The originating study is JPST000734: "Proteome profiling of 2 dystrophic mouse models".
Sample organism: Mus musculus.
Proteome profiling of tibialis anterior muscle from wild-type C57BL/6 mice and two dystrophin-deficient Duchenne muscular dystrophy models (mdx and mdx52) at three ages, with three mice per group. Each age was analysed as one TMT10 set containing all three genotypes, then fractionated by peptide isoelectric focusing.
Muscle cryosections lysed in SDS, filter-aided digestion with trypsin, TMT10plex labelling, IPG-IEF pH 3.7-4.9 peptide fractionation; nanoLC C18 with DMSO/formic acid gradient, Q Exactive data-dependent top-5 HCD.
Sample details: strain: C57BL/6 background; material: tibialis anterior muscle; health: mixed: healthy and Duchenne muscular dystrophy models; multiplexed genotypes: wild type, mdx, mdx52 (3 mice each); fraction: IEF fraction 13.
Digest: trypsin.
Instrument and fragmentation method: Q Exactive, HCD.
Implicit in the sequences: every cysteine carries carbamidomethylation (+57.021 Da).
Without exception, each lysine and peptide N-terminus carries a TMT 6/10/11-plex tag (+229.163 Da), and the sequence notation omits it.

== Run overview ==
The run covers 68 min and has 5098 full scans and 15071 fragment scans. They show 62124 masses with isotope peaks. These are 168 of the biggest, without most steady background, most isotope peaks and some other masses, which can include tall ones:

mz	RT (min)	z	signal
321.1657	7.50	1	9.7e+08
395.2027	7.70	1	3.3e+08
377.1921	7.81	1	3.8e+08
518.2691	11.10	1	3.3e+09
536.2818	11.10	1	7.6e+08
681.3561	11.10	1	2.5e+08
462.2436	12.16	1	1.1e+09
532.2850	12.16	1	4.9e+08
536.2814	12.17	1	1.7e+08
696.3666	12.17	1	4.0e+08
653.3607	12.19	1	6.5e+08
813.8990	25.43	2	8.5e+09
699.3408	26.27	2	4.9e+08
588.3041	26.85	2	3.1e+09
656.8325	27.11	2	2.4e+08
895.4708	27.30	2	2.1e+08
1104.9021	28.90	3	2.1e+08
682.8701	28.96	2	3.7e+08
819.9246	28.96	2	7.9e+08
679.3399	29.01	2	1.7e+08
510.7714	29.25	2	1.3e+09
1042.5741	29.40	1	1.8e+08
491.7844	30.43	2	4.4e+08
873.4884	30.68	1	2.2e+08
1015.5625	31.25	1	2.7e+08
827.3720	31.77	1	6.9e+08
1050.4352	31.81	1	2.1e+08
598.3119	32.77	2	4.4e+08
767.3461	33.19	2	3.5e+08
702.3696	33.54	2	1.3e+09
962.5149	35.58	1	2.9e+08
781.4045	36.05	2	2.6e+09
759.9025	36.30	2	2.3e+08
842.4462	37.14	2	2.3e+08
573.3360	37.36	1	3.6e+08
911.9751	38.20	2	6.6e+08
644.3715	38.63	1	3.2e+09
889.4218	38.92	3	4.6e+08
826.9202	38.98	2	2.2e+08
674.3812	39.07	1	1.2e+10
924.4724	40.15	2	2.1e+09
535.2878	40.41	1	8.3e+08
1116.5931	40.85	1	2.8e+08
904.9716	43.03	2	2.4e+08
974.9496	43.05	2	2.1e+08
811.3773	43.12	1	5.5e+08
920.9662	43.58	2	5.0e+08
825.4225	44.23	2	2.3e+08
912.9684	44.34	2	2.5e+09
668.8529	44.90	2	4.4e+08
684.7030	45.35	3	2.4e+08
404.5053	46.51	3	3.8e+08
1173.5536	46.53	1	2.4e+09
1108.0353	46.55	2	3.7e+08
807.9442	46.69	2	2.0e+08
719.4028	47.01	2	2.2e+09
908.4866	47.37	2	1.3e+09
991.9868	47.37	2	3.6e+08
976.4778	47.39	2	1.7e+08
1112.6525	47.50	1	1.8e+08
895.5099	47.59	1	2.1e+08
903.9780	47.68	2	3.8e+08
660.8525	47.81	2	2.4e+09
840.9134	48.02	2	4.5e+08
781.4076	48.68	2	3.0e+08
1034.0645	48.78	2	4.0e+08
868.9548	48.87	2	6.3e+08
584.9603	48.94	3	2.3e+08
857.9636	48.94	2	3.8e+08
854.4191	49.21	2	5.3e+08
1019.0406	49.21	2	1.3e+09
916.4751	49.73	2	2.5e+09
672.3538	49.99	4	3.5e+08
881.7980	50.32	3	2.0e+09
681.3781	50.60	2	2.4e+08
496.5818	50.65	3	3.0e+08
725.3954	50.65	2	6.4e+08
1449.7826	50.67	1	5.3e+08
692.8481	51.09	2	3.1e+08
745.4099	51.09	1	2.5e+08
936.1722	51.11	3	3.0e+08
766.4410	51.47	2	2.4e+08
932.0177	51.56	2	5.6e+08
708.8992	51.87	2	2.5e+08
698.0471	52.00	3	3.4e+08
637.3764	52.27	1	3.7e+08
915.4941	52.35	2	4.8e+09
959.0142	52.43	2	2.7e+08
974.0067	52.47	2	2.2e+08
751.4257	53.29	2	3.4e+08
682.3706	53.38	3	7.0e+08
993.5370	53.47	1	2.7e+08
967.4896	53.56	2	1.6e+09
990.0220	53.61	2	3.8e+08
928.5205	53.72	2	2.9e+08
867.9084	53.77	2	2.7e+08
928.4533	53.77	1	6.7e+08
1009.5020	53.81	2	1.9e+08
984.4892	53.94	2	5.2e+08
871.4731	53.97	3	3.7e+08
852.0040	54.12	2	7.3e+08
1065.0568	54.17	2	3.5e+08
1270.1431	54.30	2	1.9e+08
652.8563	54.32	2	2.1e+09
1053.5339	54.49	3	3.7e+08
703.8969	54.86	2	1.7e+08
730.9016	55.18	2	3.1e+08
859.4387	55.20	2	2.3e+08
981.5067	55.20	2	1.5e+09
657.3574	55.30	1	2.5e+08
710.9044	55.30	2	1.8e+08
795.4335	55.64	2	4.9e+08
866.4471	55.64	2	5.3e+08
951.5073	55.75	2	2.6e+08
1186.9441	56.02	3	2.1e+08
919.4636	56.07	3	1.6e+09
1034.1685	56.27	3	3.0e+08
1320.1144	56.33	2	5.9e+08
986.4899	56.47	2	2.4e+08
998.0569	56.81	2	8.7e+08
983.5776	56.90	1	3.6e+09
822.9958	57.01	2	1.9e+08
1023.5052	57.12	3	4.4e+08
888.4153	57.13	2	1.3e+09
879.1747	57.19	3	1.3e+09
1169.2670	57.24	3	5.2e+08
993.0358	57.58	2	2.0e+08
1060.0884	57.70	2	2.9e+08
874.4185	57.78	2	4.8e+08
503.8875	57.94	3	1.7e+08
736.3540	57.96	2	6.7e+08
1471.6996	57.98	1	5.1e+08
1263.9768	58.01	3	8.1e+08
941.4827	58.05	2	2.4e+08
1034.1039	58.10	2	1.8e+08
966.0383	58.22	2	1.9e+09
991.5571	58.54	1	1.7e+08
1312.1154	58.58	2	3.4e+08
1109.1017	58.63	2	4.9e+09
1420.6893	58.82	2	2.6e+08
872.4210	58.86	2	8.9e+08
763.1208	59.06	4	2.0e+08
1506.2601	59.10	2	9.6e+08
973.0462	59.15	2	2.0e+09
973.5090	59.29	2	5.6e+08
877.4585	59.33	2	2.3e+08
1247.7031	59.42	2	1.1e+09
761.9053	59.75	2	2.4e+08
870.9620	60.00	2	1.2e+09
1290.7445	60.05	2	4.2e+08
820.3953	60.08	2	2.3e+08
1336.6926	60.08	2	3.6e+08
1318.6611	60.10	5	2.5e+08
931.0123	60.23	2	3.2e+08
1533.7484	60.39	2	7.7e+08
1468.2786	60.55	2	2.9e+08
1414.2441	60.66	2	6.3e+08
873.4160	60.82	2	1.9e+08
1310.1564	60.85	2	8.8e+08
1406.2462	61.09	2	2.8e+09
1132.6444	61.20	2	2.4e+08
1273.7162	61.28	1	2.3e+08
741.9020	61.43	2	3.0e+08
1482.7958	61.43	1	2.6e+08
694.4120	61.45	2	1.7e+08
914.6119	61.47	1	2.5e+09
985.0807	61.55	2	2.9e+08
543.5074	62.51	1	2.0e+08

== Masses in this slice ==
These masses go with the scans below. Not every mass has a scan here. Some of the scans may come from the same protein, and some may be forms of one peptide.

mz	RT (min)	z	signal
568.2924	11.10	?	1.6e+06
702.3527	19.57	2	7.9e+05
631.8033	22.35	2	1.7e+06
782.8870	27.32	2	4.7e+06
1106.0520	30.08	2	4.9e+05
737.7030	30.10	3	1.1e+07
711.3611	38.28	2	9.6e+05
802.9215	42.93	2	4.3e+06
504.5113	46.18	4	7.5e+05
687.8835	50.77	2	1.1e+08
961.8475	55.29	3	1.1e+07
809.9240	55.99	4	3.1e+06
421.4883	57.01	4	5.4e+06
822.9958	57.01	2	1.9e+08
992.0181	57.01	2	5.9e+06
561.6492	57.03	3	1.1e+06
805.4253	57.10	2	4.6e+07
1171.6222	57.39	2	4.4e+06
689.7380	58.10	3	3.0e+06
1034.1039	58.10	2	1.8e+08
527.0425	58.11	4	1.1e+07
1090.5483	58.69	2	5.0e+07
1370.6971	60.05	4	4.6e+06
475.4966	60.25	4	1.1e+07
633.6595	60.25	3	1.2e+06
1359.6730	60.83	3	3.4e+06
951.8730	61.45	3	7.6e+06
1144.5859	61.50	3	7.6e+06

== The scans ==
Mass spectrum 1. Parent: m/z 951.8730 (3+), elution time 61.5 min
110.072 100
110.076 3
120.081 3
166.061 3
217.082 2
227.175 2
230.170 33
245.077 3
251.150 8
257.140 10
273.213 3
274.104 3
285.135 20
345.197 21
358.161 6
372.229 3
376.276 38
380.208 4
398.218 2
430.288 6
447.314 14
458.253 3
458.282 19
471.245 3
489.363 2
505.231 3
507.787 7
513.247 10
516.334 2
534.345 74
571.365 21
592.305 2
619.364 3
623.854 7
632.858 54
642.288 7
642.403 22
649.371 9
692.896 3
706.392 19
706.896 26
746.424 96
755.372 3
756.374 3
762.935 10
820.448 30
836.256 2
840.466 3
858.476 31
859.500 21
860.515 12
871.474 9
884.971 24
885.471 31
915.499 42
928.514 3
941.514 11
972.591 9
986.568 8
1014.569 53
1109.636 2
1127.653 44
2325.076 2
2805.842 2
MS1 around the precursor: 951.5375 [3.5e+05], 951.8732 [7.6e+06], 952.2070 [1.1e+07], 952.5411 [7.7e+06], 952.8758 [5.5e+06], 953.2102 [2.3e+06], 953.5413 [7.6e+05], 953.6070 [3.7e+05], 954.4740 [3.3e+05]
Peak labels:
* 110.072 = immonium H
* 120.081 = immonium F
* 217.082 = internal-TN[+0.9840]
* 227.175 = internal-IL
* 230.170 = tag ion
* 245.077 = internal-DE
* 251.150 = internal-IH
* 257.140 = internal-HF-CO
* 274.104 = internal-TN[+0.9840]G
* 285.135 = internal-HF
* 345.197 = b(1)
* 358.161 = internal-IDE
* 376.276 = y(1)
* 398.218 = internal-IHF
* 430.288 = a(2)
* 447.314 = y(2)
* 458.282 = b(2)
* 471.245 = internal-IDEL
* 505.231 = internal-FIDE
* 513.247 = internal-HFID
* 516.334 = y(3)-H2O
* 534.345 = y(3)
* 571.365 = b(3)
* 623.854 = b(10)-H2O 2+
* 632.858 = b(10) 2+
* 642.403 = b(4)
* 649.371 = y(4)
* 706.392 = b(11) 2+
* 706.896 = b(11) 2+ iso1
* 746.424 = y(5)
* 762.935 = b(12) 2+
* 820.448 = b(13) 2+
* 840.466 = b(6)-H2O
* 858.476 = b(6)
* 884.971 = b(14) 2+
* 885.471 = b(14) 2+ iso1
* 915.499 = b(7)
* 941.514 = b(15) 2+
* 972.591 = y(7)
* 986.568 = a(8)
* 1014.569 = b(8)
* 1109.636 = b(9)-H2O
* 1127.653 = b(9)
Interpretation: DILATN[+0.9840]GVIHFIDELLIPDSAK
Probability correct: 0.99
From: Transforming growth factor-beta-induced protein ig-h3 (Tgfbi, P82198)

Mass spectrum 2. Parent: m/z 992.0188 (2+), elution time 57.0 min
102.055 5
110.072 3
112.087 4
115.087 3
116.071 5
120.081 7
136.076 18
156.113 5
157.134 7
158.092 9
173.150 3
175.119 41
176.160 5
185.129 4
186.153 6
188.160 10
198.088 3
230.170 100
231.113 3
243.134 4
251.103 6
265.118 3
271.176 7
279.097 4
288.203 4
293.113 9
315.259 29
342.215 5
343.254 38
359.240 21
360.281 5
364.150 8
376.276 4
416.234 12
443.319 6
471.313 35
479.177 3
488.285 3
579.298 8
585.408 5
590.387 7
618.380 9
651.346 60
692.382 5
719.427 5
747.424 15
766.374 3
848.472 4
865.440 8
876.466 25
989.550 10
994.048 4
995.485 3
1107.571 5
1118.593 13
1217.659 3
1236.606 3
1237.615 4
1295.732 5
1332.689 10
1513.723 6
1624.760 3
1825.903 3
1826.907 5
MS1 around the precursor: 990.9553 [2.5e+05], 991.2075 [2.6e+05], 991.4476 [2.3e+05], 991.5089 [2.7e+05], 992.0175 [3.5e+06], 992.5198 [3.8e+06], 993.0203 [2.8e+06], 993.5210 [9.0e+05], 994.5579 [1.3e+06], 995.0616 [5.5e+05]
Peak labels:
* 102.055 = immonium E
* 112.087 = immonium R-NH3
* 120.081 = immonium F
* 136.076 = immonium Y
* 157.134 = internal-AI-CO
* 158.092 = y(1)-NH3
* 175.119 = y(1)
* 185.129 = internal-AI
* 230.170 = tag ion
* 243.134 = internal-EL
* 251.103 = internal-DY-CO
* 265.118 = internal-YE-CO
* 271.176 = y(2)-NH3
* 279.097 = internal-DY
* 288.203 = y(2)
* 293.113 = internal-YE
* 315.259 = a(1)
* 342.215 = y(3)-NH3
* 343.254 = b(1)
* 359.240 = y(3)
* 364.150 = internal-YEA
* 443.319 = a(2)
* 471.313 = b(2)
* 479.177 = internal-DYEA
* 488.285 = y(4)
* 590.387 = a(3)
* 618.380 = b(3)
* 651.346 = y(5)
* 719.427 = a(4)
* 747.424 = b(4)
* 766.374 = y(6)
* 848.472 = a(5)
* 865.440 = y(7)
* 876.466 = b(5)
* 989.550 = b(6)
* 1107.571 = y(9)
* 1118.593 = b(7)
* 1217.659 = b(8)
* 1236.606 = y(10)
* 1237.615 = y(10) iso1
* 1332.689 = b(9)
Interpretation: LQFEELEVDYEAIR
Probability correct: 0.99
From: Protein bicaudal D homolog 2 (Bicd2, Q921C5)

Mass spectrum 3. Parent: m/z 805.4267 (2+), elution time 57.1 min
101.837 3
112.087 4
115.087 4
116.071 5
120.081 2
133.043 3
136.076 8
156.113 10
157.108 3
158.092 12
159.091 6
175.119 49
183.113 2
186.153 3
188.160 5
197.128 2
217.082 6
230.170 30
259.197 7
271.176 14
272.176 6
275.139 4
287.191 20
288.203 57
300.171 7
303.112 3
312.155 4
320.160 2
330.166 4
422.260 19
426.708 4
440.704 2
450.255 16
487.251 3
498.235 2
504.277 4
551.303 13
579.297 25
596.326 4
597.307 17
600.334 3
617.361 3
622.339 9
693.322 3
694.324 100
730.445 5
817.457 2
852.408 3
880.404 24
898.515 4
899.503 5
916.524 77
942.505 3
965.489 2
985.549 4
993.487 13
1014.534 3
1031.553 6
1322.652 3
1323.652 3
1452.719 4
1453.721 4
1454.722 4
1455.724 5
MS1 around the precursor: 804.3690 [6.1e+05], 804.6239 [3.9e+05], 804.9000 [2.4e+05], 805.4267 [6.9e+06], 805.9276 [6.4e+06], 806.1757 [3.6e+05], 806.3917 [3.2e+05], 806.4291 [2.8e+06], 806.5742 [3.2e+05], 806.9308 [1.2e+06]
Peak labels:
* 112.087 = immonium R-NH3
* 136.076 = immonium Y
* 157.108 = y(1)-H2O
* 158.092 = y(1)-NH3
* 159.091 = immonium W
* 175.119 = y(1)
* 217.082 = internal-SE
* 230.170 = tag ion
* 259.197 = a(1)
* 271.176 = y(2)-NH3
* 272.176 = internal-WL-CO
* 287.191 = b(1)
* 288.203 = y(2)
* 300.171 = internal-WL
* 312.155 = internal-LSE-H2O
* 330.166 = internal-LSE
* 422.260 = a(2)
* 450.255 = b(2)
* 487.251 = y(4)-NH3
* 504.277 = y(4)
* 551.303 = a(3)
* 579.297 = b(3)
* 600.334 = y(5)-NH3
* 617.361 = y(5)
* 694.324 = b(4)
* 730.445 = y(6)
* 852.408 = a(5)
* 880.404 = b(5)
* 898.515 = y(7)-H2O
* 899.503 = y(7)-NH3
* 916.524 = y(7)
* 965.489 = a(6)
* 993.487 = b(6)
* 1014.534 = y(8)-NH3
* 1031.553 = y(8)
* 1322.652 = b(9)
* 1323.652 = y(10)
Interpretation: GYEDWLLSEIR
Probability correct: 0.99
From: Alpha-actinin-3 (Actn3, O88990)

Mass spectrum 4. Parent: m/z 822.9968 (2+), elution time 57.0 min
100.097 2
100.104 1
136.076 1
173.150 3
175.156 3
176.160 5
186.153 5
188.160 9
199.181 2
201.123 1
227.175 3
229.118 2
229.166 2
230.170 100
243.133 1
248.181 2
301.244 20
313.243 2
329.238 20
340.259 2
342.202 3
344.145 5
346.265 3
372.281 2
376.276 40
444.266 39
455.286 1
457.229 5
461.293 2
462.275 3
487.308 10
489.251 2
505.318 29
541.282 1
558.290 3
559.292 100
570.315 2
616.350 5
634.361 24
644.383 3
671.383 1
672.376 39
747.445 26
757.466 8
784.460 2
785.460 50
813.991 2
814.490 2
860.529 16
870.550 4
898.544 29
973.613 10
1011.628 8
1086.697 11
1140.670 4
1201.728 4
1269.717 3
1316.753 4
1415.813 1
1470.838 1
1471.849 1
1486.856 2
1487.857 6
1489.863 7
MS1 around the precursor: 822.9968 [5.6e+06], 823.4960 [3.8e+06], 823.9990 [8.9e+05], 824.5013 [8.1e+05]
Peak labels:
* 199.181 = internal-LL-CO
* 201.123 = internal-DL-CO
* 227.175 = internal-LL
* 229.118 = internal-DL
* 230.170 = tag ion
* 243.133 = internal-IE
* 301.244 = a(1)
* 329.238 = b(1)
* 340.259 = internal-LLI
* 342.202 = internal-DLL
* 344.145 = internal-DDL
* 376.276 = y(1)
* 444.266 = b(2)
* 455.286 = internal-DLLI
* 457.229 = internal-DDLL
* 487.308 = y(6) 2+
* 505.318 = y(2)
* 541.282 = b(3)-H2O
* 559.292 = b(3)
* 616.350 = y(3)-H2O
* 634.361 = y(3)
* 644.383 = a(4)
* 672.376 = b(4)
* 747.445 = y(4)
* 757.466 = a(5)
* 785.460 = b(5)
* 813.991 = precursor-H2O 2+
* 814.490 = precursor-H2O 2+ iso1
* 860.529 = y(5)
* 870.550 = a(6)
* 898.544 = b(6)
* 973.613 = y(6)
* 1011.628 = b(7)
* 1086.697 = y(7)
* 1140.670 = b(8)
* 1201.728 = y(8)
* 1269.717 = b(9)
* 1316.753 = y(9)
Interpretation: VDDLLIIEEK
Probability correct: 0.99
From: Cytoplasmic dynein 1 heavy chain 1 (Dync1h1, Q9JHU4)

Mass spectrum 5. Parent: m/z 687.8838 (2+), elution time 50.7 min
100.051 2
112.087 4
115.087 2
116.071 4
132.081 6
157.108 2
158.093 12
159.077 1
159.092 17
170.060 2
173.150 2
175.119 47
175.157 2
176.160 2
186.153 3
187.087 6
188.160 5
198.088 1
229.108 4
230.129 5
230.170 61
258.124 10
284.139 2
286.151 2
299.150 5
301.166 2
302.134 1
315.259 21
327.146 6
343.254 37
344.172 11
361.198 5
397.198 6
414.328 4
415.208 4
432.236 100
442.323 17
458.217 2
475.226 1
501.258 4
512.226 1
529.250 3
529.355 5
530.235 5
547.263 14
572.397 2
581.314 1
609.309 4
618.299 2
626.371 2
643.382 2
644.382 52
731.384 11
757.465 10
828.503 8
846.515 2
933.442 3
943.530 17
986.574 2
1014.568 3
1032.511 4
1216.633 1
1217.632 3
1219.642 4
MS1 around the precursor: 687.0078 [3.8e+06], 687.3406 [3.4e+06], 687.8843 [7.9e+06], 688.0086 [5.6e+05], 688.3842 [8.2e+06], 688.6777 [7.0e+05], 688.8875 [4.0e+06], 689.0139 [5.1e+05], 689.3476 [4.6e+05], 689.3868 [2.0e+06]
Peak labels:
* 112.087 = immonium R-NH3
* 157.108 = y(1)-H2O
* 158.093 = y(1)-NH3
* 159.092 = immonium W
* 175.119 = y(1)
* 230.129 = internal-AW-CO
* 230.170 = tag ion
* 258.124 = internal-AW
* 302.134 = internal-VSD
* 315.259 = a(1)
* 343.254 = b(1)
* 344.172 = y(2)-NH3
* 361.198 = y(2)
* 414.328 = a(2)
* 415.208 = y(3)-NH3
* 432.236 = y(3)
* 442.323 = b(2)
* 458.217 = y(8)-H2O 2+
* 529.250 = y(4)-H2O
* 529.355 = b(3)
* 530.235 = y(4)-NH3
* 547.263 = y(4)
* 618.299 = y(5)
* 626.371 = b(4)-H2O
* 644.382 = b(4)
* 731.384 = y(6)
* 757.465 = b(5)
* 828.503 = b(6)
* 933.442 = y(8)
* 943.530 = b(7)
* 986.574 = a(8)
* 1014.568 = b(8)
* 1032.511 = y(9)
Interpretation: LVSDIAN[+0.9840]AWR
Probability correct: 0.99
From: Alpha-actinin-3 (Actn3, O88990)

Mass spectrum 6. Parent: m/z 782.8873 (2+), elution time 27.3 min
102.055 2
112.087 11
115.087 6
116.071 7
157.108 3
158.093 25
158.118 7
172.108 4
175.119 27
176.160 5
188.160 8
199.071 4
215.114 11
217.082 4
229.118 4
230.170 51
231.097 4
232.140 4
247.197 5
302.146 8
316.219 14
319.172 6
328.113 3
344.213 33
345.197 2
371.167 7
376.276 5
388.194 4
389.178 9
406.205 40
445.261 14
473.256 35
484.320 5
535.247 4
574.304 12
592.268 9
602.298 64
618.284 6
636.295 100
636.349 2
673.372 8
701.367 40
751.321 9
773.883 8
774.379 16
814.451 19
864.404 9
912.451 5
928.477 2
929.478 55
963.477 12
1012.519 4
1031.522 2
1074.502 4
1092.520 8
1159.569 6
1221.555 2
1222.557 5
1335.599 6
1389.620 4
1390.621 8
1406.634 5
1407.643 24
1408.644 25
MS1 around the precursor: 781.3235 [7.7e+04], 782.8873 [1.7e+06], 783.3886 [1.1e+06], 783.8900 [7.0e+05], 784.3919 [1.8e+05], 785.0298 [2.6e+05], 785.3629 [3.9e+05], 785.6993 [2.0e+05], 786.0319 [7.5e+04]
Peak labels:
* 102.055 = immonium E
* 112.087 = immonium R-NH3
* 157.108 = y(1)-H2O
* 158.093 = y(1)-NH3
* 175.119 = y(1)
* 199.071 = internal-DT-H2O
* 215.114 = y(2)-NH3
* 217.082 = internal-DT
* 229.118 = internal-EV
* 230.170 = tag ion
* 231.097 = internal-TE
* 232.140 = y(2)
* 302.146 = y(3)-NH3
* 316.219 = a(1)
* 319.172 = y(3)
* 344.213 = b(1)
* 388.194 = y(4)-H2O
* 389.178 = y(4)-NH3
* 406.205 = y(4)
* 445.261 = a(2)
* 473.256 = b(2)
* 535.247 = y(5)
* 574.304 = a(3)
* 602.298 = b(3)
* 618.284 = y(6)-H2O
* 636.295 = y(6)
* 673.372 = a(4)
* 701.367 = b(4)
* 751.321 = y(7)
* 773.883 = precursor-H2O 2+
* 774.379 = precursor-NH3 2+
* 814.451 = b(5)
* 864.404 = y(8)
* 912.451 = b(6)-NH3
* 929.478 = b(6)
* 963.477 = y(9)
* 1012.519 = b(7)-H2O
* 1074.502 = y(10)-H2O
* 1092.520 = y(10)
* 1159.569 = b(8)
* 1221.555 = y(11)
Interpretation: NEEVLDTESSGR
Probability correct: 0.99
From: Neogenin (Neo1, P97798)

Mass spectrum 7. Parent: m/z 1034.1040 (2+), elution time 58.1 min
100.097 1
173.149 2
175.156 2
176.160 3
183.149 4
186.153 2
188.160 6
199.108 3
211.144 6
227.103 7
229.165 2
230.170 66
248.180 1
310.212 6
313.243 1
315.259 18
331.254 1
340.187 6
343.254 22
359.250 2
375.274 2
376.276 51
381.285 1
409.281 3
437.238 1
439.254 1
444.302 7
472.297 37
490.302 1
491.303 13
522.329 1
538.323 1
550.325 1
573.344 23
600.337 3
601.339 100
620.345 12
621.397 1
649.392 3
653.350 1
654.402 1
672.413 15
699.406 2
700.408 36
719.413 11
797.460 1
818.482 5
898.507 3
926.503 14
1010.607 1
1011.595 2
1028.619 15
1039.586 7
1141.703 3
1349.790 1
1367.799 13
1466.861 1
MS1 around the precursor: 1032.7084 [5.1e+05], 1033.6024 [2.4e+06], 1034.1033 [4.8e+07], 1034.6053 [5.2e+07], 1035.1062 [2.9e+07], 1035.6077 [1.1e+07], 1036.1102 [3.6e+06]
Peak labels:
* 183.149 = internal-LP-CO
* 199.108 = internal-PE-CO
* 211.144 = internal-LP
* 227.103 = internal-PE
* 230.170 = tag ion
* 310.212 = internal-PLV
* 315.259 = a(1)
* 340.187 = internal-PEL
* 343.254 = b(1)
* 359.250 = y(1)-NH3
* 376.276 = y(1)
* 409.281 = internal-PLVV
* 437.238 = internal-PELP
* 439.254 = internal-VPEL
* 444.302 = a(2)
* 472.297 = b(2)
* 491.303 = y(2)
* 538.323 = internal-PLVVE
* 550.325 = internal-PELPL
* 573.344 = a(3)
* 601.339 = b(3)
* 620.345 = y(3)
* 649.392 = internal-PELPLV
* 653.350 = internal-PLVVED
* 672.413 = a(4)
* 700.408 = b(4)
* 719.413 = y(4)
* 797.460 = b(5)
* 818.482 = y(5)
* 898.507 = a(6)
* 926.503 = b(6)
* 1010.607 = y(7)-H2O
* 1011.595 = y(7)-NH3
* 1028.619 = y(7)
* 1039.586 = b(7)
* 1141.703 = y(8)
* 1349.790 = y(10)-H2O
* 1367.799 = y(10)
* 1466.861 = y(11)
Interpretation: IEEVPELPLVVEDK
Probability correct: 0.99
From: Large ribosomal subunit protein uL4 (Rpl4, Q9D8E6)

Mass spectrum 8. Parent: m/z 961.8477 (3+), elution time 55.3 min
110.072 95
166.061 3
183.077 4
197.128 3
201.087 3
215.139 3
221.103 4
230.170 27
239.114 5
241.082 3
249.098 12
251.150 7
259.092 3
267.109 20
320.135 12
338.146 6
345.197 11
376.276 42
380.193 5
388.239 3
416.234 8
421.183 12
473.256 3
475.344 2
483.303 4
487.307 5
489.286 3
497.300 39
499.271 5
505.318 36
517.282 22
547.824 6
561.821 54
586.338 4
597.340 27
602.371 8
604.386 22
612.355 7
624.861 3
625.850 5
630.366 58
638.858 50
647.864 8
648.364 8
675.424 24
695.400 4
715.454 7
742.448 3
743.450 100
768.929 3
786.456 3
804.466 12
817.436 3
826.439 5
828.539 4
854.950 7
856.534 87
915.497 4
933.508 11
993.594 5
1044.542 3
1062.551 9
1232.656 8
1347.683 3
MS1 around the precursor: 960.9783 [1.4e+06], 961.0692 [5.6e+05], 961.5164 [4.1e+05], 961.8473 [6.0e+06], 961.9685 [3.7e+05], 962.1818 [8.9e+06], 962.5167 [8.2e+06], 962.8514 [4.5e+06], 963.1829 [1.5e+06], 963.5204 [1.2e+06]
Peak labels:
* 110.072 = immonium H
* 183.077 = internal-EA-H2O
* 197.128 = internal-TL-H2O
* 201.087 = internal-EA
* 215.139 = internal-TL
* 230.170 = tag ion
* 239.114 = internal-HE-CO
* 241.082 = internal-EE-H2O
* 249.098 = internal-HE-H2O
* 251.150 = internal-IH
* 259.092 = internal-EE
* 267.109 = internal-HE
* 320.135 = internal-HEA-H2O
* 338.146 = internal-HEA
* 345.197 = b(1)
* 376.276 = y(1)
* 380.193 = internal-IHE
* 388.239 = a(2)
* 416.234 = b(2)
* 487.307 = y(2)-H2O
* 489.286 = a(3)
* 497.300 = b(7) 2+
* 499.271 = b(3)-H2O
* 505.318 = y(2)
* 517.282 = b(3)
* 561.821 = b(8) 2+
* 597.340 = b(9) 2+
* 602.371 = a(4)
* 604.386 = y(3)
* 612.355 = b(4)-H2O
* 630.366 = b(4)
* 638.858 = b(10)-H2O 2+
* 647.864 = b(10) 2+
* 648.364 = b(10) 2+ iso1
* 675.424 = y(4)
* 695.400 = b(11)-H2O 2+
* 715.454 = a(5)
* 743.450 = b(5)
* 768.929 = b(12) 2+
* 786.456 = y(5)-H2O
* 804.466 = y(5)
* 817.436 = b(13)-H2O 2+
* 826.439 = b(13) 2+
* 828.539 = a(6)
* 854.950 = b(14) 2+
* 856.534 = b(6)
* 915.497 = y(6)-H2O
* 933.508 = y(6)
* 993.594 = b(7)
* 1044.542 = y(7)-H2O
* 1062.551 = y(7)
* 1232.656 = y(9)
* 1347.683 = y(10)
Interpretation: DATLLIHEATLEDGLEEEAVEK
Probability correct: 0.99
From: Zinc phosphodiesterase ELAC protein 2 (Elac2, Q80Y81)

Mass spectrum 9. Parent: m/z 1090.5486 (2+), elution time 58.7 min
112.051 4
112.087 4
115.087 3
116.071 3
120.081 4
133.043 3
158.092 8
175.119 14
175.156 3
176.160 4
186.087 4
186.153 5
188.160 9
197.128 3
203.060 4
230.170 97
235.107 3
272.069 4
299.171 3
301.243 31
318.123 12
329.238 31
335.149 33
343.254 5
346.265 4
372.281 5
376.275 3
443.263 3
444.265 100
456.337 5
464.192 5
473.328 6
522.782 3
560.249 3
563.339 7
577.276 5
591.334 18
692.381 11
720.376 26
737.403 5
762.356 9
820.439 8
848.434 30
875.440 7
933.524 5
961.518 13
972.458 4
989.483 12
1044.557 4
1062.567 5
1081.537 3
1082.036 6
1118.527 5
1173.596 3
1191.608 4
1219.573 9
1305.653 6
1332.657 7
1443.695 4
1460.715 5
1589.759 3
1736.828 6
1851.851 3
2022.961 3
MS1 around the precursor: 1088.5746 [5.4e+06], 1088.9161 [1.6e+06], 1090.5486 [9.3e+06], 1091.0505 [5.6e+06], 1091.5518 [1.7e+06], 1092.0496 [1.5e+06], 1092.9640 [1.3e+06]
Peak labels:
* 112.087 = immonium R-NH3
* 120.081 = immonium F
* 133.043 = immonium C(cam)
* 158.092 = y(1)-NH3
* 175.119 = y(1)
* 186.087 = internal-GQ
* 230.170 = tag ion
* 299.171 = internal-LGQ
* 301.243 = a(1)
* 318.123 = y(2)-NH3
* 329.238 = b(1)
* 335.149 = y(2)
* 444.265 = b(2)
* 464.192 = y(3)
* 560.249 = y(4)-NH3
* 563.339 = a(3)
* 577.276 = y(4)
* 591.334 = b(3)
* 692.381 = a(4)
* 720.376 = b(4)
* 762.356 = y(6)
* 820.439 = a(5)
* 848.434 = b(5)
* 875.440 = y(7)
* 933.524 = a(6)
* 961.518 = b(6)
* 972.458 = y(8)-NH3
* 989.483 = y(8)
* 1044.557 = b(7)-H2O
* 1062.567 = b(7)
* 1081.537 = precursor-H2O 2+
* 1082.036 = precursor-NH3 2+
* 1118.527 = y(9)
* 1173.596 = b(8)-H2O
* 1191.608 = b(8)
* 1219.573 = y(10)
* 1305.653 = b(9)
* 1332.657 = y(11)
* 1443.695 = y(12)-NH3
* 1460.715 = y(12)
* 1589.759 = y(13)
* 1736.828 = y(14)
* 1851.851 = y(15)
Interpretation: VDFEQLTENLGQLECR
Probability correct: 0.99
From: FH1/FH2 domain-containing protein 1 (Fhod1, Q6P9Q4)

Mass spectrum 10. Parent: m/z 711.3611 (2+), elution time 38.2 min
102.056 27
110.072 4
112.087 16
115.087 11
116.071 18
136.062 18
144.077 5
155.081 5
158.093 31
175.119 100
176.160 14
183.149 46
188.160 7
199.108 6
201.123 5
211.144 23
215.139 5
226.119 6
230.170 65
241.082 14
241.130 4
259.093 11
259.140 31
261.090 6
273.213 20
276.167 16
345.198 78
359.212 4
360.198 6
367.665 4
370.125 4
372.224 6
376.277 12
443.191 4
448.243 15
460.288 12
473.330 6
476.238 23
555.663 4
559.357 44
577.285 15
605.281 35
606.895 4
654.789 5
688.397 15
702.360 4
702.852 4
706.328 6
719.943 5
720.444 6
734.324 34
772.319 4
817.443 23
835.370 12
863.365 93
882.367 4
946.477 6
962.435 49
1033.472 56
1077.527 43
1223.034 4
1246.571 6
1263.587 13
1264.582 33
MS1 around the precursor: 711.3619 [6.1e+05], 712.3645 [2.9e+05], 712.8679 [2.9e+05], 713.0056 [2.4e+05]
Peak labels:
* 102.056 = immonium E
* 112.087 = immonium R-NH3
* 158.093 = y(1)-NH3
* 175.119 = y(1)
* 215.139 = internal-IT
* 230.170 = tag ion
* 241.082 = internal-EE-H2O
* 259.093 = internal-EE
* 259.140 = y(2)-NH3
* 261.090 = internal-ME
* 276.167 = y(2)
* 345.198 = b(1)
* 372.224 = y(3)-NH3
* 448.243 = a(2)
* 460.288 = y(4)
* 476.238 = b(2)
* 559.357 = y(5)
* 577.285 = a(3)
* 605.281 = b(3)
* 688.397 = y(6)
* 702.360 = precursor-H2O 2+
* 702.852 = precursor-NH3 2+
* 706.328 = a(4)
* 734.324 = b(4)
* 817.443 = y(7)
* 835.370 = a(5)
* 863.365 = b(5)
* 946.477 = y(8)
* 962.435 = b(6)
* 1033.472 = b(7)
* 1077.527 = y(9)
Interpretation: N[+0.9840]MEEEVAITR
Probability correct: 0.99
From: 2-oxoglutarate dehydrogenase complex component E1 (Ogdh, Q60597)

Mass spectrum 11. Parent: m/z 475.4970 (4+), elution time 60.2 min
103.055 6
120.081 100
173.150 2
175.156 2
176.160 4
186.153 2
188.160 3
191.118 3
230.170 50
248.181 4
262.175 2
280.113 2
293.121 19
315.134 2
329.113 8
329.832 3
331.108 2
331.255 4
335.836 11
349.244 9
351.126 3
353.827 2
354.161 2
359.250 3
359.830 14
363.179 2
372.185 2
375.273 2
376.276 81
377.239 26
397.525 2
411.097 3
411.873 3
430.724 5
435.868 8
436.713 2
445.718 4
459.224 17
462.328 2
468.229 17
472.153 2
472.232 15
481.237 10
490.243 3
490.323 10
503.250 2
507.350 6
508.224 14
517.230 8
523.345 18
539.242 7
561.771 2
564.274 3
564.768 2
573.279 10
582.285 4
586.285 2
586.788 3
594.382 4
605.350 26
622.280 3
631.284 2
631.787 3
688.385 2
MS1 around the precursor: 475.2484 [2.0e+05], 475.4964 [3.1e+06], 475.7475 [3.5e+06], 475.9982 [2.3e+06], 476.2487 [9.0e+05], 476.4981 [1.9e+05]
Peak labels:
* 120.081 = immonium F
* 230.170 = tag ion
* 262.175 = y(2) 2+
* 349.244 = a(1)
* 359.250 = y(1)-NH3
* 376.276 = y(1)
* 377.239 = b(1)
* 430.724 = y(5) 2+
* 462.328 = a(2)
* 490.323 = b(2)
* 523.345 = y(2)
* 561.771 = y(7) 2+
* 594.382 = y(3)
* 605.350 = b(3)
* 688.385 = b(4)-H2O
Interpretation: FLDTAFDLDAFK + a calcium ion in place of two protons (+37.947 Da) (site open)
Probability correct: 0.90
From: 2-oxoglutarate dehydrogenase complex component E1 (Ogdh, Q60597)

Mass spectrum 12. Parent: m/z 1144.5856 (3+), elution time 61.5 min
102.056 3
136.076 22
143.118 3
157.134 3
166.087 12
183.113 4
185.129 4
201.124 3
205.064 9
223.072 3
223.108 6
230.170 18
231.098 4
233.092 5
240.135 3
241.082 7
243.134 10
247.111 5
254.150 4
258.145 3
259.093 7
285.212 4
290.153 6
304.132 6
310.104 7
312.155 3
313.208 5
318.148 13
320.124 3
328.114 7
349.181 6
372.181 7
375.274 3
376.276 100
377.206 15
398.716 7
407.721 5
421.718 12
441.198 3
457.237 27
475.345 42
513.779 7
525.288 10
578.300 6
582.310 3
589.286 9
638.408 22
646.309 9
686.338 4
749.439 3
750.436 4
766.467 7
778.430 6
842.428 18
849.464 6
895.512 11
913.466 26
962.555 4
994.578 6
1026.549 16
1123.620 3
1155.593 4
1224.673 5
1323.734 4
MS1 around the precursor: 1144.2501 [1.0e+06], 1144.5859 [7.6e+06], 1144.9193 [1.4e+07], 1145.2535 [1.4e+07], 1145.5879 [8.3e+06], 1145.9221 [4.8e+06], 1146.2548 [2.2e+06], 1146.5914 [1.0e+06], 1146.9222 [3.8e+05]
Peak labels:
* 102.056 = immonium E
* 136.076 = immonium Y
* 157.134 = internal-AL-CO
* 183.113 = internal-VT-H2O
* 185.129 = internal-AL
* 201.124 = internal-VT
* 205.064 = internal-M[+15.9949]G
* 230.170 = tag ion
* 231.098 = internal-TE
* 240.135 = internal-SAV-H2O
* 241.082 = internal-EE-H2O
* 243.134 = internal-LE
* 247.111 = internal-VM[+15.9949]
* 254.150 = internal-GPV
* 258.145 = internal-SAV
* 259.093 = internal-EE
* 304.132 = internal-VM[+15.9949]G
* 318.148 = internal-AVM[+15.9949]
* 376.276 = y(1)
* 377.206 = b(1)
* 475.345 = y(2)
* 525.288 = b(3)-CH4SO
* 582.310 = b(4)-CH4SO
* 589.286 = b(3)
* 638.408 = y(3)
* 646.309 = b(4)
* 749.439 = y(4)-NH3
* 766.467 = y(4)
* 778.430 = b(6)-CH4SO
* 842.428 = b(6)
* 849.464 = b(7)-CH4SO
* 895.512 = y(5)
* 913.466 = b(7)
* 962.555 = b(8)-CH4SO
* 994.578 = y(6)
* 1026.549 = b(8)
* 1123.620 = y(7)
* 1155.593 = b(9)
* 1224.673 = y(8)
* 1323.734 = y(9)
Interpretation: M[+15.9949]PDGPVALEESYSAVM[+15.9949]GIVTEVEQYVK
Probability correct: 0.99
From: Cytoplasmic dynein 1 heavy chain 1 (Dync1h1, Q9JHU4)

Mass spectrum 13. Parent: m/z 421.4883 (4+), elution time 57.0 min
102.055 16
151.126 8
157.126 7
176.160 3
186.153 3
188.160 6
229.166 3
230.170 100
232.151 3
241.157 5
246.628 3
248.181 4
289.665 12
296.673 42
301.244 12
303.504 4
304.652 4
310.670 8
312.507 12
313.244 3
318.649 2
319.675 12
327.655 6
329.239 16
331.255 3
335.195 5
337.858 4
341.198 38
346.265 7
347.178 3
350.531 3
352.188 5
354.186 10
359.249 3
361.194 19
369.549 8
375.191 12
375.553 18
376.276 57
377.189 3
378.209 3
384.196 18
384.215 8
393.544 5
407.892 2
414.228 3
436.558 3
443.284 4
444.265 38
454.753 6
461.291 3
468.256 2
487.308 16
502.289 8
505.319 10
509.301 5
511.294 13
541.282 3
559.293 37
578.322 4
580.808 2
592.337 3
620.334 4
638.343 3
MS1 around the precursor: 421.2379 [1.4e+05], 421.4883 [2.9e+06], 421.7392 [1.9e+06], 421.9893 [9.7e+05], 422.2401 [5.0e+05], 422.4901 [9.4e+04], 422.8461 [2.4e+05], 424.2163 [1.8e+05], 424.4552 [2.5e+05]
Compared with scan 4, the neutral mass is about 37.95 Da heavier. Shared peaks include that scan's b(1), b(2), b(3), y(1) and y(2).
Peak labels:
* 102.055 = immonium E
* 230.170 = tag ion
* 301.244 = a(1)
* 327.655 = y(3)-H2O 2+
* 329.239 = b(1)
* 359.249 = y(1)-NH3
* 376.276 = y(1)
* 384.196 = y(4)-H2O 2+
* 444.265 = b(2)
* 487.308 = y(2)-H2O
* 505.319 = y(2)
* 541.282 = b(3)-H2O
* 559.293 = b(3)
* 620.334 = y(8) 2+
Interpretation: VDDLLIIEEK plus a calcium ion in place of two protons (+37.947 Da), site not determined
Probability correct: 0.90
From: Cytoplasmic dynein 1 heavy chain 1 (Dync1h1, Q9JHU4)

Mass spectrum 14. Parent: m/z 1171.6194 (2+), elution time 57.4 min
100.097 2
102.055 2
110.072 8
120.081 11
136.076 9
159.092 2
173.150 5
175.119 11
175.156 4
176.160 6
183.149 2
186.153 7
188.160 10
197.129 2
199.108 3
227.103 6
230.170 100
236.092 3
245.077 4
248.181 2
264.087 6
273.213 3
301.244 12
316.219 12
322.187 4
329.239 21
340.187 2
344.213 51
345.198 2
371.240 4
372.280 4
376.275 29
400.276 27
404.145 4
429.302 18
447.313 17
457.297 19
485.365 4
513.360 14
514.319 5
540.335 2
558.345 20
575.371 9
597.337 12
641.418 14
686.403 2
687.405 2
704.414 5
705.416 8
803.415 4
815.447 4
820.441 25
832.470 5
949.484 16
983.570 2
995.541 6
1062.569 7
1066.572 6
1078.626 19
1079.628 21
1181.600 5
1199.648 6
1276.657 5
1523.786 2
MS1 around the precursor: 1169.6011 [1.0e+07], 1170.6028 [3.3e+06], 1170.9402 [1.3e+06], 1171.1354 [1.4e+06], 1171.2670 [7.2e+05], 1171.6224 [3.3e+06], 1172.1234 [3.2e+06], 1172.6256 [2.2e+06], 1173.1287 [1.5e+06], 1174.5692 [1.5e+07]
Peak labels:
* 102.055 = immonium E
* 120.081 = immonium F
* 136.076 = immonium Y
* 230.170 = tag ion
* 245.077 = internal-DE
* 316.219 = a(1)
* 344.213 = b(1)
* 376.275 = y(1)
* 429.302 = a(2)
* 447.313 = y(2)
* 457.297 = b(2)
* 540.335 = b(3)-H2O
* 558.345 = b(3)
* 575.371 = y(3)
* 686.403 = y(4)-H2O
* 687.405 = b(4)-H2O
* 704.414 = y(4)
* 705.416 = b(4)
* 803.415 = b(5)-NH3
* 815.447 = y(5)-NH3
* 820.441 = b(5)
* 832.470 = y(5)
* 949.484 = b(6)
* 995.541 = y(6)
* 1062.569 = b(7)
* 1066.572 = y(7)
* 1181.600 = y(8)
* 1276.657 = b(9)
Interpretation: NITFDELVDAYQEQAK
Probability correct: 0.99
From: Methionine synthase (Mtr, A6H5Y3)

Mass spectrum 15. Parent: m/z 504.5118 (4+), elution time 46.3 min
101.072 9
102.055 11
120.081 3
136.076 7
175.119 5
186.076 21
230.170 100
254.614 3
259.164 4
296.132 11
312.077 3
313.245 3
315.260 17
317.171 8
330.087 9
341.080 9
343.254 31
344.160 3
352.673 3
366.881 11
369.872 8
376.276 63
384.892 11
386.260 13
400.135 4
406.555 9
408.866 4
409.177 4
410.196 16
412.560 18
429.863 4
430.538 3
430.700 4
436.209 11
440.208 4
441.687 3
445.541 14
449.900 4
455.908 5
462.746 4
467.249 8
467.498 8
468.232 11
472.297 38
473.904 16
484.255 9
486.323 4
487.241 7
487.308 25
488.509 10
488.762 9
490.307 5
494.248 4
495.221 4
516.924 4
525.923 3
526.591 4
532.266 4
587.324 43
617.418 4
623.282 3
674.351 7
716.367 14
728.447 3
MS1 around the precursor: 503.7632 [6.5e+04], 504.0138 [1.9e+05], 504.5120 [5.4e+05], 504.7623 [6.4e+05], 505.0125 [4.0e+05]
Peak labels: no ion series assigned
Interpretation: no confident match

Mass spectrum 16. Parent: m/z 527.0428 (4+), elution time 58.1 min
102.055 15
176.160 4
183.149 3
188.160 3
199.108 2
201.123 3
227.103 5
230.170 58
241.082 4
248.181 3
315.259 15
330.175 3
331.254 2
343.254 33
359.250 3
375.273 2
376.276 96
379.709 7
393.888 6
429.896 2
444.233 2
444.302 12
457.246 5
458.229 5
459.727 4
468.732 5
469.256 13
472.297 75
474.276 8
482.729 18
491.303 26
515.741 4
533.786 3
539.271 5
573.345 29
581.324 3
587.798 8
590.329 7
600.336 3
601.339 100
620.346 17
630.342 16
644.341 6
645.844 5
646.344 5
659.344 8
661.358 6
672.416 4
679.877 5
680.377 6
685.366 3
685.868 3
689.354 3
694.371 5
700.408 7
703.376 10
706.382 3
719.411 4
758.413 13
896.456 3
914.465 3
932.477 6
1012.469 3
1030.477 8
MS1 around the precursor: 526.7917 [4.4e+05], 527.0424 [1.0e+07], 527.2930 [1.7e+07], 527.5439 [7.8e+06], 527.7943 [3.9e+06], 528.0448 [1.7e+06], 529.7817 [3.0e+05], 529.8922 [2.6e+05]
Peak labels: no ion series assigned
Interpretation: unidentified

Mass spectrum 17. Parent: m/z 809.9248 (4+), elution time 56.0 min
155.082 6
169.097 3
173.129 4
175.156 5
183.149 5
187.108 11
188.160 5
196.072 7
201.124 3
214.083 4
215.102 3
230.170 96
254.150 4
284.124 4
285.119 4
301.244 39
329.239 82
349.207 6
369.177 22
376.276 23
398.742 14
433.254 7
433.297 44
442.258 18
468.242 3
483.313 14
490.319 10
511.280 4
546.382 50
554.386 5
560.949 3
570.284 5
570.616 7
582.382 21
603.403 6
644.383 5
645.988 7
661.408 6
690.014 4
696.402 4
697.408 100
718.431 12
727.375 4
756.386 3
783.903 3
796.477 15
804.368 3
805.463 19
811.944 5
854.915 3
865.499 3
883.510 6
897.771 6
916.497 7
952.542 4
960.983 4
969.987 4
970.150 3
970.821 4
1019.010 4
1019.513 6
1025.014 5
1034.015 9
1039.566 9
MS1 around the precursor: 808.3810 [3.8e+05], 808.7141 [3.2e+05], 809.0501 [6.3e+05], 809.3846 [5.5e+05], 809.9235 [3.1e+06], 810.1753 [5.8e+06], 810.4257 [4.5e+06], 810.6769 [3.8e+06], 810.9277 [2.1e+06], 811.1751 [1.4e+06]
Peak labels:
* 155.082 = internal-PG
* 169.097 = internal-AP
* 173.129 = internal-SL-CO
* 187.108 = internal-VS
* 201.124 = internal-SL
* 215.102 = internal-VD
* 230.170 = tag ion
* 254.150 = internal-PGV
* 301.244 = a(1)
* 329.239 = b(1)
* 369.177 = internal-PGVD
* 376.276 = y(1)
* 433.297 = y(2)
* 468.242 = internal-PGVDV
* 483.313 = b(3)
* 546.382 = y(3)
* 554.386 = a(4)
* 570.284 = internal-PSLQSG
* 582.382 = b(4)
* 644.383 = y(4)-NH3
* 661.408 = y(4)
* 697.408 = b(5)
* 718.431 = y(5)
* 796.477 = b(6)
* 805.463 = y(6)
* 865.499 = b(7)-H2O
* 883.510 = b(7)
* 916.497 = y(7)-NH3
* 960.983 = y(17)-H2O 2+
* 969.987 = y(17) 2+
* 1025.014 = y(19)-H2O 2+
* 1034.015 = y(19) 2+
* 1039.566 = b(9)-H2O
Interpretation: VPGVDVSSSLGAGSVEVQAPSLQSGDIGK with a calcium ion in place of two protons (+37.947 Da); the site is not settled
Probability correct: 0.90
From: AHNAK nucleoprotein (Ahnak, E9Q616)

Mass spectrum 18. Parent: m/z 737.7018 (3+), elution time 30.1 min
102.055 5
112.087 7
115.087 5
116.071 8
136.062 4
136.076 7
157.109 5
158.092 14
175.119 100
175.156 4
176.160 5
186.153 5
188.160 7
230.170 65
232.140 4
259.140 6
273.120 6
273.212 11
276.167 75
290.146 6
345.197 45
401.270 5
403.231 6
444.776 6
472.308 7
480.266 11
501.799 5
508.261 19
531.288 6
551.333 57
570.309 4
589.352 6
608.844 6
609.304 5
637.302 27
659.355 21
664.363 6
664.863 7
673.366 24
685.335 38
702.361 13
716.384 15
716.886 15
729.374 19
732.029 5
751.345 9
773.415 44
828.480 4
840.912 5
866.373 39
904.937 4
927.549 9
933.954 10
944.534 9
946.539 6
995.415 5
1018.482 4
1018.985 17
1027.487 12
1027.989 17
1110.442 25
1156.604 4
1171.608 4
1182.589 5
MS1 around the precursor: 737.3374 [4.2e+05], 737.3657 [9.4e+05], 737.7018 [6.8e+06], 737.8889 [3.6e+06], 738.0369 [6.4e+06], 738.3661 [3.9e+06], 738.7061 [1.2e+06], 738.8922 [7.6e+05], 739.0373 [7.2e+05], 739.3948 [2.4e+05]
Peak labels:
* 102.055 = immonium E
* 112.087 = immonium R-NH3
* 136.076 = immonium Y
* 157.109 = y(1)-H2O
* 158.092 = y(1)-NH3
* 175.119 = y(1)
* 230.170 = tag ion
* 273.120 = y(2)-NH3
* 290.146 = y(2)
* 345.197 = b(1)
* 403.231 = y(3)
* 444.776 = y(5) 2+
* 472.308 = internal-NK
* 480.266 = a(2)
* 501.799 = y(6) 2+
* 508.261 = b(2)
* 531.288 = y(4)
* 551.333 = y(7) 2+
* 608.844 = y(8) 2+
* 609.304 = a(3)
* 637.302 = b(3)
* 664.363 = y(9)-H2O 2+
* 664.863 = y(9)-H2O 2+ iso1
* 673.366 = y(9) 2+
* 732.029 = precursor-NH3 3+
* 751.345 = b(4)
* 840.912 = b(10) 2+
* 866.373 = b(5)
* 904.937 = b(11) 2+
* 933.954 = y(13) 2+
* 995.415 = b(6)
* 1018.985 = b(13) 2+
* 1110.442 = b(7)
Interpretation: DYENDEDVNKQLDR
Probability correct: 0.99
From: Trafficking protein particle complex subunit 3 (Trappc3, O55013)

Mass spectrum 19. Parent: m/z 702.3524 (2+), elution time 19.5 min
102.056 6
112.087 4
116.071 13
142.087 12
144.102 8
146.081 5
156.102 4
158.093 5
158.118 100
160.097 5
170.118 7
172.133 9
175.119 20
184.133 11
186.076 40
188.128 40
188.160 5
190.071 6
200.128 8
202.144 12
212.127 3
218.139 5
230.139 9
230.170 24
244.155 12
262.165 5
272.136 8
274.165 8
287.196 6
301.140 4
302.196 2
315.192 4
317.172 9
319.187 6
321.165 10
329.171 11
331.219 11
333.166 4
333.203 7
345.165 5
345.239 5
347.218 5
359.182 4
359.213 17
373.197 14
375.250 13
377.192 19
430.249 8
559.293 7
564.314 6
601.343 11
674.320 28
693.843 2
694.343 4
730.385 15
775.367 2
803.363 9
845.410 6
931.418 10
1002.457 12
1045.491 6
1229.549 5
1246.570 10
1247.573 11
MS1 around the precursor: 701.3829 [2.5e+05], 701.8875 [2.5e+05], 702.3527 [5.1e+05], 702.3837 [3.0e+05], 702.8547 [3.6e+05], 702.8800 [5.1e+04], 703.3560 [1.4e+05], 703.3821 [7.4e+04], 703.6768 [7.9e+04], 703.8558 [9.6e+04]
Peak labels:
* 102.056 = immonium E
* 112.087 = immonium R-NH3
* 158.093 = y(1)-NH3
* 175.119 = y(1)
* 230.170 = tag ion
* 272.136 = y(2)-NH3
* 331.219 = a(1)
* 359.213 = b(1)
* 430.249 = b(2)
* 559.293 = b(3)
* 601.343 = y(5)
* 674.320 = b(4)
* 693.843 = precursor-NH3 2+
* 730.385 = y(6)
* 775.367 = a(5)
* 803.363 = b(5)
* 845.410 = y(7)
* 931.418 = b(6)
* 1002.457 = b(7)
* 1045.491 = y(9)
Interpretation: EAEDEQAINR
Probability correct: 0.99
From: HEAT repeat-containing protein 1 (Heatr1, G3X9B1)

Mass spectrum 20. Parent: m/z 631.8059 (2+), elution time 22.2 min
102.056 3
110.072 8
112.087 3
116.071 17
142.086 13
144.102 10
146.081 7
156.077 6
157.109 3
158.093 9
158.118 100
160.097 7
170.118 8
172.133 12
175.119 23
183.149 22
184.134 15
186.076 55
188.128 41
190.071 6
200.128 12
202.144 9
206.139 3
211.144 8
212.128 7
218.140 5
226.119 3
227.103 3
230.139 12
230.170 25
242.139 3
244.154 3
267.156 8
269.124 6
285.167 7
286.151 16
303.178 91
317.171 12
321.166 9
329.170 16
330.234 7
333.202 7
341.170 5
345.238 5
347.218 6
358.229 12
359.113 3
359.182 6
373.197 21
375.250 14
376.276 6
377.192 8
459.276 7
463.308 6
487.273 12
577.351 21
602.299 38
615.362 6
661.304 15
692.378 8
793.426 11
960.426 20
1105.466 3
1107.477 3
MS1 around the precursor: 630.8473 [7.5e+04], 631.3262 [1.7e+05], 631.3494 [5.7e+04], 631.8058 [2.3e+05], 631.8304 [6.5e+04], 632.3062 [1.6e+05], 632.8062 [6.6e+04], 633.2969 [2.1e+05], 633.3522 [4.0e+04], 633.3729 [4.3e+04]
Peak labels:
* 102.056 = immonium E
* 112.087 = immonium R-NH3
* 157.109 = y(1)-H2O
* 158.093 = y(1)-NH3
* 175.119 = y(1)
* 230.170 = tag ion
* 285.167 = y(2)-H2O
* 286.151 = y(2)-NH3
* 303.178 = y(2)
* 330.234 = a(1)
* 358.229 = b(1)
* 459.276 = a(2)
* 487.273 = b(2)
* 602.299 = b(3)
* 661.304 = y(5)
* 960.426 = b(6)
Interpretation: QEDWGDQR
Probability correct: 0.90
From: C-type mannose receptor 2 (Mrc2, Q64449)

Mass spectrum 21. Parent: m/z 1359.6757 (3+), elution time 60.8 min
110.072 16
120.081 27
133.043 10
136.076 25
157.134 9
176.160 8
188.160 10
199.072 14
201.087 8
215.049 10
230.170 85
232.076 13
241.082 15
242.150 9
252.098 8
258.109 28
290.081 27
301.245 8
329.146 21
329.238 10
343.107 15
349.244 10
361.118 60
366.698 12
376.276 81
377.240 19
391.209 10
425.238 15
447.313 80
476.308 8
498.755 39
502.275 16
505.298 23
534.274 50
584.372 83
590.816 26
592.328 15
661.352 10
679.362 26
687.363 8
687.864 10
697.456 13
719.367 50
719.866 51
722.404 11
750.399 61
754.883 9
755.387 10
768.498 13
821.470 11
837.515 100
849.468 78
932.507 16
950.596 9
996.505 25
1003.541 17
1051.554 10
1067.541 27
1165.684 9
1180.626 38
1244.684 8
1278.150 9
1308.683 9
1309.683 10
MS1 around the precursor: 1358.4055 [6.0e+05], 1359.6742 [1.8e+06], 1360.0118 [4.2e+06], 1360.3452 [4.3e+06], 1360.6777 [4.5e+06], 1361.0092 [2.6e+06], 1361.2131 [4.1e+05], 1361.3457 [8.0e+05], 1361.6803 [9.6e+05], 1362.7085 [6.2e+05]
Peak labels:
* 110.072 = immonium H
* 120.081 = immonium F
* 133.043 = immonium C(cam)
* 136.076 = immonium Y
* 201.087 = internal-EA
* 230.170 = tag ion
* 232.076 = internal-AC
* 242.150 = internal-LQ
* 258.109 = internal-QE
* 290.081 = internal-CE
* 329.146 = internal-QEA
* 343.107 = internal-EAC-H2O
* 349.244 = a(1)
* 361.118 = internal-EAC
* 376.276 = y(1)
* 377.240 = b(1)
* 447.313 = y(2)
* 505.298 = b(2)
* 584.372 = y(3)
* 592.328 = b(3)
* 661.352 = b(4)-H2O
* 679.362 = b(4)
* 697.456 = y(4)
* 722.404 = a(5)
* 750.399 = b(5)
* 768.498 = y(5)
* 821.470 = a(6)
* 849.468 = b(6)
* 932.507 = b(7)-CH4SO
* 996.505 = b(7)
* 1003.541 = b(8)-CH4SO
* 1067.541 = b(8)
* 1180.626 = b(9)
* 1244.684 = b(10)-CH4SO
* 1308.683 = b(10)
* 1309.683 = b(10) iso1
Interpretation: FQSSAVM[+15.9949]ALQEACESYLVGLFEDTNLCAIHAK
Probability correct: 0.90
From: a variant or close relative of Histone H3.2 (H3c2, P84228)

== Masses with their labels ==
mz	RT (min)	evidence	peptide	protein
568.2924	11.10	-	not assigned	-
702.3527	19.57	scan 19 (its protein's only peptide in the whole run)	EAEDEQAINR	Heatr1 (rests on one peptide)
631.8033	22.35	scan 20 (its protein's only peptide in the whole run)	QEDWGDQR	Mrc2 (rests on one peptide)
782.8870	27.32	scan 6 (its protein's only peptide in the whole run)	NEEVLDTESSGR	Neo1 (rests on one peptide)
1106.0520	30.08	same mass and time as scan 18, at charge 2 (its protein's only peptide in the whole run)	DYENDEDVNKQLDR	Trappc3 (rests on one peptide)
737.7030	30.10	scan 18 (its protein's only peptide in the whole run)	DYENDEDVNKQLDR	Trappc3 (rests on one peptide)
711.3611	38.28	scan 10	N[+0.9840]MEEEVAITR	Ogdh
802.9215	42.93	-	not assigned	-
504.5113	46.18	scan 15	not assigned	-
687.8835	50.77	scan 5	LVSDIAN[+0.9840]AWR	Actn3
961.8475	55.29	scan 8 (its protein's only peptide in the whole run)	DATLLIHEATLEDGLEEEAVEK	Elac2 (rests on one peptide)
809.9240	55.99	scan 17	VPGVDVSSSLGAGSVEVQAPSLQSGDIGK with a calcium ion in place of two protons (+37.947 Da) (unlocalised)	Ahnak
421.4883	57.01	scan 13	VDDLLIIEEK and a calcium ion in place of two protons (+37.947 Da), position not fixed by the fragments	Dync1h1
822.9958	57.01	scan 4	VDDLLIIEEK	Dync1h1
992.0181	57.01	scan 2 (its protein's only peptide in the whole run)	LQFEELEVDYEAIR	Bicd2 (rests on one peptide)
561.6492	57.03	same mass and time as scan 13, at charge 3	VDDLLIIEEK plus a calcium ion in place of two protons (+37.947 Da), site not determined	Dync1h1
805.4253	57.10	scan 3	GYEDWLLSEIR	Actn3
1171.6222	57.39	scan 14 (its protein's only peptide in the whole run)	NITFDELVDAYQEQAK	Mtr (rests on one peptide)
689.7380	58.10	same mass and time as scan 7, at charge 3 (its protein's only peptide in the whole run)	IEEVPELPLVVEDK	Rpl4 (rests on one peptide)
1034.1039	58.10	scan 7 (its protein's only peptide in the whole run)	IEEVPELPLVVEDK	Rpl4 (rests on one peptide)
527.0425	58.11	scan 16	not assigned	-
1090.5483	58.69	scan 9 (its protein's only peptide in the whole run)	VDFEQLTENLGQLECR	Fhod1 (rests on one peptide)
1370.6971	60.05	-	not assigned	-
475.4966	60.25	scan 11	FLDTAFDLDAFK + a calcium ion in place of two protons (+37.947 Da) (site open)	Ogdh
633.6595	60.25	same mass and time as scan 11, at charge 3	FLDTAFDLDAFK and a calcium ion in place of two protons (+37.947 Da), position not fixed by the fragments	Ogdh
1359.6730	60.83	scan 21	FQSSAVM[+15.9949]ALQEACESYLVGLFEDTNLCAIHAK	a variant or close relative of H3c2
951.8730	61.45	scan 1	DILATN[+0.9840]GVIHFIDELLIPDSAK	Tgfbi
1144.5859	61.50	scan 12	M[+15.9949]PDGPVALEESYSAVM[+15.9949]GIVTEVEQYVK	Dync1h1

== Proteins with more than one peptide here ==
- Scans 3 and 5: 2 peptides of Alpha-actinin-3 (Actn3, O88990). These scans cover residues 373-382 and 390-400 of its 900 residues.
- Scans 4, 12 and 13: 2 peptides of Cytoplasmic dynein 1 heavy chain 1 (Dync1h1, Q9JHU4). These scans cover residues 845-854 and 1024-1050 of its 4644 residues.
- Scans 10 and 11: 2 peptides of 2-oxoglutarate dehydrogenase complex component E1 (Ogdh, Q60597). These scans cover residues 920-929 and 1009-1020 of its 1023 residues.